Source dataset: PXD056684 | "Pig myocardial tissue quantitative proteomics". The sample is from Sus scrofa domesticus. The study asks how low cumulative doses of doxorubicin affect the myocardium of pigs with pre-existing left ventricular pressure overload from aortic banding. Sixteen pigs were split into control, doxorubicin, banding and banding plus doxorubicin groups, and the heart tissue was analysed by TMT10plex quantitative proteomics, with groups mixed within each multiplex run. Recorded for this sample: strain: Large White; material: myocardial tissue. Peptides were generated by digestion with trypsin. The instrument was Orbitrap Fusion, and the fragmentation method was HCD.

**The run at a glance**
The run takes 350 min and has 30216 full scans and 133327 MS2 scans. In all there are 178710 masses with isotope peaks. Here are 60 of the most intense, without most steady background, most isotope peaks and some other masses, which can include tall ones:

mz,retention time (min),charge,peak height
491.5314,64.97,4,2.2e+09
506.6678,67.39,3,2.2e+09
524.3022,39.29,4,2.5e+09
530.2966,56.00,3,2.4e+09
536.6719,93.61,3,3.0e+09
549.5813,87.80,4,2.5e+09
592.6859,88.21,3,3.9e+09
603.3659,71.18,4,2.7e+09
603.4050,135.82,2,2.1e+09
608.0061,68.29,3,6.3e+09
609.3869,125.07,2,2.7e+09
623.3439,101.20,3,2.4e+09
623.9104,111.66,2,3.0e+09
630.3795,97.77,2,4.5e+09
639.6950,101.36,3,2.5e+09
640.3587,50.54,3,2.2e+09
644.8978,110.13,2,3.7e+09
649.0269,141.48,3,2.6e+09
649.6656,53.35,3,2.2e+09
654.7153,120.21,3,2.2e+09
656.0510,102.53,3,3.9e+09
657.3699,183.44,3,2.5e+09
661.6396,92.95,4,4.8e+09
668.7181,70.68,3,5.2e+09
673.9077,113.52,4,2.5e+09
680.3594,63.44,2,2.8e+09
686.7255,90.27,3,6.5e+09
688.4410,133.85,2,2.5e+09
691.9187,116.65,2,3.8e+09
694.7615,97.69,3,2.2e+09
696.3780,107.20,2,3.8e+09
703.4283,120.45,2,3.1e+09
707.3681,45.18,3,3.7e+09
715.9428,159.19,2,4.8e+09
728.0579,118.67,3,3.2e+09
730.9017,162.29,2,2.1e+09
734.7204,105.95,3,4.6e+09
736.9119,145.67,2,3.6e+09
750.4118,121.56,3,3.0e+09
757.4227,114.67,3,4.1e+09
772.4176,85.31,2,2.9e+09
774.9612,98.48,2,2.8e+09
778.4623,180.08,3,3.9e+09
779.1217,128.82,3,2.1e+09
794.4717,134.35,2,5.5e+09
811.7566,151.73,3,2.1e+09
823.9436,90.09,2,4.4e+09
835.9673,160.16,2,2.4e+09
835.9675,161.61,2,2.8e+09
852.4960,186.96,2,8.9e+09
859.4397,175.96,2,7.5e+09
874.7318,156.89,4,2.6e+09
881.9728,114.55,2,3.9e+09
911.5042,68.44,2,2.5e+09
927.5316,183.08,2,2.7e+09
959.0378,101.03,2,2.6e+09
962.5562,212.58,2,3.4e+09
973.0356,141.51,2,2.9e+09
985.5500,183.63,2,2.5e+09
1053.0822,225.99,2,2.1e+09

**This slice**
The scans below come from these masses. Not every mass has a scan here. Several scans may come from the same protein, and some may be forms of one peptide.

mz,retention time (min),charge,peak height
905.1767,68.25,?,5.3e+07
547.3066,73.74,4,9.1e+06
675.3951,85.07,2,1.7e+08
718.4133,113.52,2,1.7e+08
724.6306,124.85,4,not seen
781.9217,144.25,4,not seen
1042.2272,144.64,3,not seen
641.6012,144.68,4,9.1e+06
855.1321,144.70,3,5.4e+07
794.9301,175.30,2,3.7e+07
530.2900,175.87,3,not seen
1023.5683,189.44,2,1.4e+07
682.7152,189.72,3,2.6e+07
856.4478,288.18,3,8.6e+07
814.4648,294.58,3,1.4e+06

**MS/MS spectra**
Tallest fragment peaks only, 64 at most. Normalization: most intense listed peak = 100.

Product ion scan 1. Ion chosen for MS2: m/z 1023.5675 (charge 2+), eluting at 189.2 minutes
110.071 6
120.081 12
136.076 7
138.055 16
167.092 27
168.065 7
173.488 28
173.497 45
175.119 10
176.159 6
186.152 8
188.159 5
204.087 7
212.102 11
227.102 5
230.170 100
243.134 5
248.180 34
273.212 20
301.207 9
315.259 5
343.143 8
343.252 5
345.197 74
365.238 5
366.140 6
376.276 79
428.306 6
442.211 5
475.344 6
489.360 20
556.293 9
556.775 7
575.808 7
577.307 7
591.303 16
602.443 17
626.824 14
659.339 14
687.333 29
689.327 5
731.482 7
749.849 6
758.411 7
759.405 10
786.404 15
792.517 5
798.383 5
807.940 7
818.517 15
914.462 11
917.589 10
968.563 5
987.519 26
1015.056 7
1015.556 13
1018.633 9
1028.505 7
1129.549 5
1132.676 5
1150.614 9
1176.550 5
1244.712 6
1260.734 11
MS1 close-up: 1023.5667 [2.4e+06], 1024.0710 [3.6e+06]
Peak identities:
| m/z | ion |
|---|---|
| 376.276 | y1 +K(tmt) |
| 489.360 | y2 +I |
| 602.443 | y3 +L |
| 731.482 | y4 +E |
| 818.517 | y5 +S |
| 917.589 | y6 +V |
| 1018.633 | y7 +T |
| 1132.676 | y8 +N |
| 1260.734 | y9 +Q |
| 345.197 | b1 +(tmt)-D |
| 556.293 | b3 +PN |
| 687.333 | b4 +M |
| 786.404 | b5 +V |
| 914.462 | b6 +Q |
| 1028.505 | b7 +N |
| 1129.549 | b8 +T |
| 659.339 | a4 |
| 758.411 | a5 |
| 1015.056 | precursor-NH3 2+ |
| 343.143 | PNM internal |
| 442.211 | PNMV internal |
| 230.170 | whole tag |
| 1015.556 | precursor-NH3 2+ 13C |
Call: (tmt)-DPNMVQNTVSELIK(tmt)
Assignment confidence: confident, 99%

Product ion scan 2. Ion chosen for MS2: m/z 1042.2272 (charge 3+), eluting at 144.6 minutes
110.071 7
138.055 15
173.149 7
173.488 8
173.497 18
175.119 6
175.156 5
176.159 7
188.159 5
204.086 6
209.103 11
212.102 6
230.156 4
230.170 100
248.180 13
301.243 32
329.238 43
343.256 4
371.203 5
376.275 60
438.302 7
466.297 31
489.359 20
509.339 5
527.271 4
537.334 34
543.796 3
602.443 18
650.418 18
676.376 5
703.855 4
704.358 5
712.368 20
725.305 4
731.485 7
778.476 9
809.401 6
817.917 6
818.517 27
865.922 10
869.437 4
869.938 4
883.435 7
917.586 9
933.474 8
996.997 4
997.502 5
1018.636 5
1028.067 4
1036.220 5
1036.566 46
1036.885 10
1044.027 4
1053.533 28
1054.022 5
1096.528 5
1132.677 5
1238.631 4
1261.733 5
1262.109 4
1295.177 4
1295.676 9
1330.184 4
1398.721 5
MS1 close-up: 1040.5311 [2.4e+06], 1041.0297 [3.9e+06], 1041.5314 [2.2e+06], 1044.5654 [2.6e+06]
Relative to scan 1, the neutral mass is about 1078.54 Da heavier. Recurring here: that scan's y1, y2, y3, y4, y5, y6, y7 and y8.
Peak identities:
| m/z | ion |
|---|---|
| 376.275 | y1 +K(tmt) |
| 489.359 | y2 +I |
| 602.443 | y3 +L |
| 731.485 | y4 +E |
| 818.517 | y5 +S |
| 917.586 | y6 +V |
| 1018.636 | y7 +T |
| 1132.677 | y8 +N |
| 1036.566 | y16 2+ |
| 1330.184 | y21 2+ |
| 1398.721 | y22 2+ +H |
| 329.238 | b1 +(tmt)-V |
| 466.297 | b2 +H |
| 537.334 | b3 +A |
| 650.418 | b4 +I |
| 778.476 | b5 +Q |
| 1053.533 | b7 +C(cam)D |
| 527.271 | b7 2+ |
| 712.368 | b10 2+ +VRD |
| 817.917 | b12 2+ +PN |
| 883.435 | b13 2+ +M |
| 996.997 | b15 2+ +VQ |
| 1054.022 | b16 2+ +N |
| 1262.109 | b20 2+ |
| 1028.067 | y16-NH3 2+ |
| 703.855 | b10-NH3 2+ |
| 809.401 | b12-NH3 2+ |
| 301.243 | a1 |
| 438.302 | a2 |
| 509.339 | a3 |
| 1036.220 | precursor-H2O 3+ |
| 209.103 | HA internal |
| 212.102 | PN internal |
| 371.203 | DVR internal |
| 110.071 | imm. H |
| 230.170 | whole tag |
| 704.358 | b10-NH3 2+ 13C |
| 997.502 | b15 2+ 13C |
Call: (tmt)-VHAIQC(cam)DVRDPNMVQNTVSELIK(tmt)
Assignment confidence: confident, 99%

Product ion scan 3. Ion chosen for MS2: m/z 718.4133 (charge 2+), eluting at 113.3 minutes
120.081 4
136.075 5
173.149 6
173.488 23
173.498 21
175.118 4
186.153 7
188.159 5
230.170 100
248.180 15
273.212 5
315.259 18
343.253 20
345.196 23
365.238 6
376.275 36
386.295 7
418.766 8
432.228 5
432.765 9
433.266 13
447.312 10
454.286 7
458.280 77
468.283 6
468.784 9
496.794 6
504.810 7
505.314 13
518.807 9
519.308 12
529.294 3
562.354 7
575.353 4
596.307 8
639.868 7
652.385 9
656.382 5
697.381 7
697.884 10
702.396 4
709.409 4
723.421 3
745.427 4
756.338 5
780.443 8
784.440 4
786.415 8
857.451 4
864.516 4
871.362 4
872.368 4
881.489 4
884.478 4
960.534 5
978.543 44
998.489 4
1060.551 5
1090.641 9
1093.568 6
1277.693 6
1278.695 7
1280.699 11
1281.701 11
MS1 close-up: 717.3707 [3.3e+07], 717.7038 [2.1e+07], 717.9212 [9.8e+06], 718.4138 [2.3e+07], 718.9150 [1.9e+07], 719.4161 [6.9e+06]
Peak identities:
| m/z | ion |
|---|---|
| 376.275 | y1 +K(tmt) |
| 505.314 | y2 +E |
| 652.385 | y3 +F |
| 723.421 | y4 +A |
| 780.443 | y5 +G |
| 881.489 | y6 +T |
| 978.543 | y7 +P |
| 1093.568 | y8 +D |
| 343.253 | b1 +(tmt)-L |
| 458.280 | b2 +D |
| 656.382 | b4 +PT |
| 784.440 | b6 +GA |
| 1060.551 | b8 +FE |
| 960.534 | y7-H2O |
| 315.259 | a1 |
| 709.409 | precursor-H2O 2+ |
| 120.081 | imm. F |
| 230.170 | whole tag |
Call: (tmt)-LDPTGAFEK(tmt)
Assignment confidence: confident, 99%

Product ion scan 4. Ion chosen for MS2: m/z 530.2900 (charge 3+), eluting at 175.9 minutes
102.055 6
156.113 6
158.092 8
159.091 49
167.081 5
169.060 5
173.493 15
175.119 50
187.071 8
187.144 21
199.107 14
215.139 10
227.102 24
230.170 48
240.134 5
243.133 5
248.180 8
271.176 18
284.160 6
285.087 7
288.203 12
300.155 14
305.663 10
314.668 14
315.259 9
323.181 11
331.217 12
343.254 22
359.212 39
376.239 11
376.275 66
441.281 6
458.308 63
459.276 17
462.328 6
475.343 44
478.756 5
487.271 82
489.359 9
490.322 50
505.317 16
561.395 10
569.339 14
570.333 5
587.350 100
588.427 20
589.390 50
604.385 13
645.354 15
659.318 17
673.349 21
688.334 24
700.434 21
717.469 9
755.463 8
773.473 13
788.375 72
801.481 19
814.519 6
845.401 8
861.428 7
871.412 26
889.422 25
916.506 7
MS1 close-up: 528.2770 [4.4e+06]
Peak identities:
| m/z | ion |
|---|---|
| 175.119 | y1 +R |
| 288.203 | y2 +I |
| 458.308 | y4 +GL |
| 587.350 | y5 +E |
| 700.434 | y6 +I |
| 801.481 | y7 +T |
| 916.506 | y8 +D |
| 359.212 | b1 +(tmt)-E |
| 487.271 | b2 +Q |
| 673.349 | b3 +W |
| 788.375 | b4 +D |
| 889.422 | b5 +T |
| 158.092 | y1-NH3 |
| 271.176 | y2-NH3 |
| 441.281 | y4-NH3 |
| 569.339 | y5-H2O |
| 871.412 | b5-H2O |
| 331.217 | a1 |
| 459.276 | a2 |
| 645.354 | a3 |
| 861.428 | a5 |
| 169.060 | EG-H2O internal |
| 187.071 | EG internal |
| 187.144 | TI-CO internal |
| 215.139 | TI internal |
| 243.133 | IE internal |
| 300.155 | IEG internal |
| 102.055 | imm. E |
| 159.091 | imm. W |
| 230.170 | whole tag |
Call: (tmt)-EQWDTIEGLIR
Assignment confidence: confident, 99%

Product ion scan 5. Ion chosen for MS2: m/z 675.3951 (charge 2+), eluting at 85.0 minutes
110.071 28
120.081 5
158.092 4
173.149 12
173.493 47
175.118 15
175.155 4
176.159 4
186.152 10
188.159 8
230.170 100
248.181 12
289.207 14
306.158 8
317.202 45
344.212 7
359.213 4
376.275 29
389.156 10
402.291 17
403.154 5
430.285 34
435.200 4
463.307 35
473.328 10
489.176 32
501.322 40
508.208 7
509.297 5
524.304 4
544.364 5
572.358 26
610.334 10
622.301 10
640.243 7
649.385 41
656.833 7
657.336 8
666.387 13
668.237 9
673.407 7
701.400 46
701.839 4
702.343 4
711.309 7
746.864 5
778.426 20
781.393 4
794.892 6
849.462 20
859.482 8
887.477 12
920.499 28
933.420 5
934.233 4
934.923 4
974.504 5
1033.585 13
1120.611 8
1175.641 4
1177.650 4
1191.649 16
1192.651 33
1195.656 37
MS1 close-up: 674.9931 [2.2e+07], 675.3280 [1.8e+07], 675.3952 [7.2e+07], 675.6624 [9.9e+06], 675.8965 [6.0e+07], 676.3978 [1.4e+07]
Peak identities:
| m/z | ion |
|---|---|
| 376.275 | y1 +K(tmt) |
| 463.307 | y2 +S |
| 649.385 | y3 +W |
| 778.426 | y4 +E |
| 849.462 | y5 +A |
| 920.499 | y6 +A |
| 1033.585 | y7 +L |
| 317.202 | b1 +(tmt)-S |
| 430.285 | b2 +L |
| 501.322 | b3 +A |
| 572.358 | b4 +A |
| 701.400 | b5 +E |
| 887.477 | b6 +W |
| 974.504 | b7 +S |
| 289.207 | a1 |
| 402.291 | a2 |
| 473.328 | a3 |
| 544.364 | a4 |
| 673.407 | a5 |
| 859.482 | a6 |
| 666.387 | precursor-H2O 2+ |
| 230.170 | whole tag |
Call: (tmt)-SLAAEWSK(tmt)
Assignment confidence: confident, 99%

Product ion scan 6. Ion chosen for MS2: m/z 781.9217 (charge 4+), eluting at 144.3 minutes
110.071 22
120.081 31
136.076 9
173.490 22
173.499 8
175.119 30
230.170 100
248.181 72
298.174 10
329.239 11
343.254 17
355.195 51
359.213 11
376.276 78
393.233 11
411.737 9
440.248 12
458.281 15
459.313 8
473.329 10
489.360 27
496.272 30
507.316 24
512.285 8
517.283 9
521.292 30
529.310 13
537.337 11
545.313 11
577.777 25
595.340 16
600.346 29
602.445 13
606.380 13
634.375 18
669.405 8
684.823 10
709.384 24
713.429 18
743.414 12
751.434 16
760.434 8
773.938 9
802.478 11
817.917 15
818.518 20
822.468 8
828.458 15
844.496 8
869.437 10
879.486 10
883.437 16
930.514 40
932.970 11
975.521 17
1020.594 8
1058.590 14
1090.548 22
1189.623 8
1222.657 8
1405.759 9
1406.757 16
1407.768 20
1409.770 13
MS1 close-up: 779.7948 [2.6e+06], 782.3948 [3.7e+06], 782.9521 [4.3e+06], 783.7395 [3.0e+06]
Same neutral mass as scan 2, in a different charge state and at about the same time. The peaks in common include that scan's b1, b3, b12 2+, b13 2+, y1, y2, y3 and y5.
Peak identities:
| m/z | ion |
|---|---|
| 376.276 | y1 +K(tmt) |
| 489.360 | y2 +I |
| 602.445 | y3 +L |
| 818.518 | y5 +SE |
| 329.239 | b1 +(tmt)-V |
| 537.337 | b3 +HA |
| 817.917 | b12 2+ |
| 883.437 | b13 2+ +M |
| 932.970 | b14 2+ +V |
| 110.071 | imm. H |
| 230.170 | whole tag |
Call: (tmt)-VHAIQC(cam)DVRDPNMVQNTVSELIK(tmt)
Assignment confidence: probable, 90%

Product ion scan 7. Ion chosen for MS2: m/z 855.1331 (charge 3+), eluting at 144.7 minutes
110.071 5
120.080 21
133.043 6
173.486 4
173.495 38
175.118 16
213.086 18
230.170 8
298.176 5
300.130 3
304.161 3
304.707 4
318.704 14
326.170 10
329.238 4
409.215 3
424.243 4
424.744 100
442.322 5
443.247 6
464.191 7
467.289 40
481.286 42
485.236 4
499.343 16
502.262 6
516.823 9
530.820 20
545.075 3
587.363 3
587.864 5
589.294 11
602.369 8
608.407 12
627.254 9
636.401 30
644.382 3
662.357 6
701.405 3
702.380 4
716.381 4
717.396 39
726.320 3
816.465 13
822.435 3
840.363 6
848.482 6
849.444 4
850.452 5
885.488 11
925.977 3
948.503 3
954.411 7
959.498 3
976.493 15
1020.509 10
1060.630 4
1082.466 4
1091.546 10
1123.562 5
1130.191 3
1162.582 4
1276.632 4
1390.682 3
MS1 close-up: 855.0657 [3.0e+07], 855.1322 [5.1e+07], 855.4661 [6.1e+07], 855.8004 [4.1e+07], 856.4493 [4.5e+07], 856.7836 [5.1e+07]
Peak identities:
| m/z | ion |
|---|---|
| 175.118 | y1 +R |
| 304.161 | y2 +E |
| 502.262 | y4 +PT |
| 589.294 | y5 +S |
| 702.380 | y6 +I |
| 849.444 | y7 +F |
| 1020.509 | y9 +GN |
| 1091.546 | y10 +A |
| 1162.582 | y11 +A |
| 1276.632 | y12 +N |
| 329.238 | b1 +(tmt)-V |
| 442.322 | b2 +I |
| 499.343 | b3 +G |
| 636.401 | b4 +H |
| 318.704 | b4 2+ |
| 848.482 | b6 +PD |
| 424.744 | b6 2+ |
| 481.286 | b7 2+ +I |
| 1060.630 | b8 +V |
| 530.820 | b8 2+ |
| 587.363 | b9 2+ +I |
| 644.382 | b10 2+ +N |
| 701.405 | b11 2+ +N |
| 485.236 | y4-NH3 |
| 608.407 | a4 |
| 213.086 | PD internal |
| 298.176 | ISP internal |
| 300.130 | NNA internal |
| 326.170 | PDI internal |
| 110.071 | imm. H |
| 120.080 | imm. F |
| 230.170 | whole tag |
Call: (tmt)-VIGHPDIVINNAAGNFISPTER
Assignment confidence: confident, 99%
Probably co-isolated: (tmt)-TSLADVC(cam)FVEEQNNVYC(cam)ER (3+, m/z 854.73): y3 464.191, b4 602.369, y4 627.254, b5 717.396, y5 726.320, b6 816.465, y6 840.363, y7 954.411, b7 976.493, y8 1082.466, b8 1123.562

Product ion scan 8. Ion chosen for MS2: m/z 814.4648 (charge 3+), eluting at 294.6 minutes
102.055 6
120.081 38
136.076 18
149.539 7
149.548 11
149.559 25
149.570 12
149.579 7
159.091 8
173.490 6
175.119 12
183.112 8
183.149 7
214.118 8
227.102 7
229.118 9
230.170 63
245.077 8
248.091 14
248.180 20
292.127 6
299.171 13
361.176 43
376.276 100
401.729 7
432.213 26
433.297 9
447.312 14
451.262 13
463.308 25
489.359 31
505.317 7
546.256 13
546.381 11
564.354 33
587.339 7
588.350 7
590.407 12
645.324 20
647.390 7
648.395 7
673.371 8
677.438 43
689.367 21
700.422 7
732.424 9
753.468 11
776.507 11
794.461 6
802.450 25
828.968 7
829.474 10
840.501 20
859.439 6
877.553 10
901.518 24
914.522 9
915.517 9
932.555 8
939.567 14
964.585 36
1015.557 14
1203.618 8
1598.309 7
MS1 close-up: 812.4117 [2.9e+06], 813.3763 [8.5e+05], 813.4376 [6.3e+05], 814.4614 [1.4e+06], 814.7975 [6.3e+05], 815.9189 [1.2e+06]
Peak identities:
| m/z | ion |
|---|---|
| 376.276 | y1 +K(tmt) |
| 489.359 | y2 +L |
| 590.407 | y3 +T |
| 753.468 | y4 +Y |
| 840.501 | y5 +S |
| 939.567 | y6 +V |
| 648.395 | y10 2+ |
| 689.367 | b5 |
| 802.450 | b6 +L |
| 901.518 | b7 +V |
| 1015.557 | b8 +N |
| 1203.618 | b10 +MG |
| 136.076 | imm. Y |
| 230.170 | whole tag |
Call: (tmt)-VASSDLVNMGISVVSYTLK(tmt)
Assignment confidence: confident, 99%

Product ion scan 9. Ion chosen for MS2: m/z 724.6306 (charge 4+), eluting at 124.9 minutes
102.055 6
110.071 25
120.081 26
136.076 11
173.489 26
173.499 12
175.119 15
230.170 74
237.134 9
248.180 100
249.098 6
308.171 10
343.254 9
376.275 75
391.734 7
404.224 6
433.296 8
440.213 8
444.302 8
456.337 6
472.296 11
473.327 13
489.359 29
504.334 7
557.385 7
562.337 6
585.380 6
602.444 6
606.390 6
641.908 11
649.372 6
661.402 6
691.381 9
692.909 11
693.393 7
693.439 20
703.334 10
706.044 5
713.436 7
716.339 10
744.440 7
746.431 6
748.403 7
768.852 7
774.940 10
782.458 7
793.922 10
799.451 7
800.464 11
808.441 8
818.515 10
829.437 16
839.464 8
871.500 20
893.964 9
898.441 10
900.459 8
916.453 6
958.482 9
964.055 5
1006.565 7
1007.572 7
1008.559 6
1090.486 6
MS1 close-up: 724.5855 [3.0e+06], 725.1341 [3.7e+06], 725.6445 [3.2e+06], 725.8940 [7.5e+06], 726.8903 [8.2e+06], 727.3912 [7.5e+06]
Compared with scan 6, this peptide measures about 229.16 Da lighter. Shared peaks include that scan's y1, y2, y3 and y5. Moved by the same mass, divided by the ion's charge: scan 6's b3 to 308.171, b12 2+ to 703.334, b13 2+ to 768.852.
Peak identities:
| m/z | ion |
|---|---|
| 376.275 | y1 +K(tmt) |
| 489.359 | y2 +I |
| 602.444 | y3 +L |
| 818.515 | y5 +SE |
| 691.381 | y16 3+ |
| 237.134 | b2 +VH |
| 308.171 | b3 +A |
| 703.334 | b12 2+ |
| 768.852 | b13 2+ +M |
| 102.055 | imm. E |
| 110.071 | imm. H |
| 230.170 | whole tag |
Call: VHAIQC(cam)DVRDPNMVQNTVSELIK(tmt)
Assignment confidence: probable, 90%

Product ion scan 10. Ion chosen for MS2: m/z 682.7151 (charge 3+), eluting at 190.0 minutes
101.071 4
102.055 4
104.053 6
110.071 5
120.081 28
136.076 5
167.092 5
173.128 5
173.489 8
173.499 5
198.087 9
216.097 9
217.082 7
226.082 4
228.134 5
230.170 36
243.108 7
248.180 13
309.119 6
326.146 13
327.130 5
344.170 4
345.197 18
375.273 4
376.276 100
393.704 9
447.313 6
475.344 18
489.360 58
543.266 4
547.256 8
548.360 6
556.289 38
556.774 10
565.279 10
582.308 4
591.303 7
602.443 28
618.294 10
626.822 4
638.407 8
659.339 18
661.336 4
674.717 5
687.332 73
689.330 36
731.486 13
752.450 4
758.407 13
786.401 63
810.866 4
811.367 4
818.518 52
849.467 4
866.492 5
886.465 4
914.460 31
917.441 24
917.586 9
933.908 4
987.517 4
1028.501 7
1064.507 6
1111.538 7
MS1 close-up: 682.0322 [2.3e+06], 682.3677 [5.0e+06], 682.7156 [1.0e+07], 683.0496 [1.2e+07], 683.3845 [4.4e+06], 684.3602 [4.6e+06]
Same neutral mass as scan 1, at another charge. The peaks in common include that scan's b6, b7, y1, y2, y3, y4, y5 and y6.
Peak identities:
| m/z | ion |
|---|---|
| 376.276 | y1 +K(tmt) |
| 489.360 | y2 +I |
| 602.443 | y3 +L |
| 731.486 | y4 +E |
| 818.518 | y5 +S |
| 917.586 | y6 +V |
| 345.197 | b1 +(tmt)-D |
| 556.289 | b3 +PN |
| 687.332 | b4 +M |
| 786.401 | b5 +V |
| 914.460 | b6 +Q |
| 1028.501 | b7 +N |
| 1111.538 | b8-H2O |
| 659.339 | a4 |
| 758.407 | a5 |
| 886.465 | a6 |
| 198.087 | NT-H2O internal |
| 216.097 | NT internal |
| 217.082 | SE internal |
| 228.134 | VQ internal |
| 243.108 | QN internal |
| 101.071 | imm. Q |
| 102.055 | imm. E |
| 104.053 | imm. M |
| 230.170 | whole tag |
Call: (tmt)-DPNMVQNTVSELIK(tmt)
Assignment confidence: confident, 99%
Probably co-isolated: (tmt)-DSDAAVEFINNYVK(tmt) (3+, m/z 681.70): y2 475.344, b3 547.256, b4 618.294, y3 638.407, b5 689.330, y4 752.450, y5 866.492, b7 917.441, b8 1064.507

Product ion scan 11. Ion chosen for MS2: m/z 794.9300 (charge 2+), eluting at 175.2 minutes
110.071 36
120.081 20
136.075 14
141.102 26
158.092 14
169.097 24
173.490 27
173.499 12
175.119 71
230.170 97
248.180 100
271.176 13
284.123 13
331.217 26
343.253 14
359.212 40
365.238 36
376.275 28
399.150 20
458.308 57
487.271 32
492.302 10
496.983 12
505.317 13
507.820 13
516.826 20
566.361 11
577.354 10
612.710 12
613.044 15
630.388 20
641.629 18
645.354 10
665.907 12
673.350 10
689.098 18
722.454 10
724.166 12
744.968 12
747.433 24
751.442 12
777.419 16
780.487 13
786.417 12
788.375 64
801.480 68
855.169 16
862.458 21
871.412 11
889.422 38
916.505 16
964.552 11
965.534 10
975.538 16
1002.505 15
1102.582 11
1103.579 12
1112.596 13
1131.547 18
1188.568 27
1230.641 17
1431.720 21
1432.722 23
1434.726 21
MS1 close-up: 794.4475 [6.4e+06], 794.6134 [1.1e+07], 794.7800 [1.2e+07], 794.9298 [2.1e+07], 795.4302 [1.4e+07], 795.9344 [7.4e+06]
Same neutral mass as scan 4, at another charge. The peaks in common include that scan's b2, b3, b4, b5, y1, y4, y7 and y8.
Peak identities:
| m/z | ion |
|---|---|
| 175.119 | y1 +R |
| 458.308 | y4 +GLI |
| 801.480 | y7 +TIE |
| 916.505 | y8 +D |
| 1102.582 | y9 +W |
| 1230.641 | y10 +Q |
| 359.212 | b1 +(tmt)-E |
| 487.271 | b2 +Q |
| 673.350 | b3 +W |
| 788.375 | b4 +D |
| 889.422 | b5 +T |
| 1002.505 | b6 +I |
| 1131.547 | b7 +E |
| 1188.568 | b8 +G |
| 158.092 | y1-NH3 |
| 271.176 | y2-NH3 |
| 871.412 | b5-H2O |
| 331.217 | a1 |
| 645.354 | a3 |
| 786.417 | precursor-NH3 2+ |
| 230.170 | whole tag |
| 1103.579 | y9 13C |
Call: (tmt)-EQWDTIEGLIR
Assignment confidence: confident, 99%

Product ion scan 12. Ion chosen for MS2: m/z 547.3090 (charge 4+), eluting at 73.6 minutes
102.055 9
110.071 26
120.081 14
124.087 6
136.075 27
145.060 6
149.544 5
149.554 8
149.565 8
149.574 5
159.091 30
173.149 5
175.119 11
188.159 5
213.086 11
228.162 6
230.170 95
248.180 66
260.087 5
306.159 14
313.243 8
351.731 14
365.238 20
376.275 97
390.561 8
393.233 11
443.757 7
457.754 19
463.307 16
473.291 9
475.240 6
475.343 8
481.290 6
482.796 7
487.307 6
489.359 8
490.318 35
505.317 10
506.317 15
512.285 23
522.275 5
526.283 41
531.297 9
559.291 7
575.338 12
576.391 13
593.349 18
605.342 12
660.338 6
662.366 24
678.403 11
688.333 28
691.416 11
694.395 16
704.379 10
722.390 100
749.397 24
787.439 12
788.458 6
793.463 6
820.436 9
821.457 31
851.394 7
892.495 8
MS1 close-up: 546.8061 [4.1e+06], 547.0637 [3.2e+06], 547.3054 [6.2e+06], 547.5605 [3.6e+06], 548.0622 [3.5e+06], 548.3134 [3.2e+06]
Peak identities:
| m/z | ion |
|---|---|
| 376.275 | y1 +K(tmt) |
| 481.290 | y7 2+ |
| 506.317 | b2 +(tmt)-LY |
| 593.349 | b3 +S |
| 722.390 | b4 +E |
| 487.307 | y3-NH3 |
| 575.338 | b3-H2O |
| 704.379 | b4-H2O |
| 694.395 | a4 |
| 102.055 | imm. E |
| 136.075 | imm. Y |
| 230.170 | whole tag |
Call: (tmt)-LYSESTLTTMVQVAGK(tmt)
Assignment confidence: likely, 65%

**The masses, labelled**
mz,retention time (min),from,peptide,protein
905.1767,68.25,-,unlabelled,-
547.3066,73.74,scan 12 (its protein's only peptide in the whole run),(tmt)-LYSESTLTTMVQVAGK(tmt) (uncertain),"GCKR, if the peptide is right (rests on one peptide)"
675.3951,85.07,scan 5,(tmt)-SLAAEWSK(tmt),DECR1
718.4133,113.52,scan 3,(tmt)-LDPTGAFEK(tmt),DECR1
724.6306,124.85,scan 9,VHAIQC(cam)DVRDPNMVQNTVSELIK(tmt),DECR1
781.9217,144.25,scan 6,(tmt)-VHAIQC(cam)DVRDPNMVQNTVSELIK(tmt),DECR1
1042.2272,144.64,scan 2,(tmt)-VHAIQC(cam)DVRDPNMVQNTVSELIK(tmt),DECR1
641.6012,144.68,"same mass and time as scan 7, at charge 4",(tmt)-VIGHPDIVINNAAGNFISPTER,DECR1
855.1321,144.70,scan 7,(tmt)-VIGHPDIVINNAAGNFISPTER,DECR1
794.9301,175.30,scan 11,(tmt)-EQWDTIEGLIR,DECR1
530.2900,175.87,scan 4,(tmt)-EQWDTIEGLIR,DECR1
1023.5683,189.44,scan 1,(tmt)-DPNMVQNTVSELIK(tmt),DECR1
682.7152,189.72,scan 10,(tmt)-DPNMVQNTVSELIK(tmt),DECR1
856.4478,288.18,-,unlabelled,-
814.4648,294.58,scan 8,(tmt)-VASSDLVNMGISVVSYTLK(tmt),FLOT1

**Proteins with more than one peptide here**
- Scans 1, 2, 3, 4, 5, 6, 7, 9, 10 and 11: 6 peptides of 2,4-dienoyl-CoA reductase [(3E)-enoyl-CoA-producing], mitochondrial (DECR1, A0A4X1UDE2). These scans cover residues 135-179, 247-254, 276-284 and 344-354 of its 359 residues.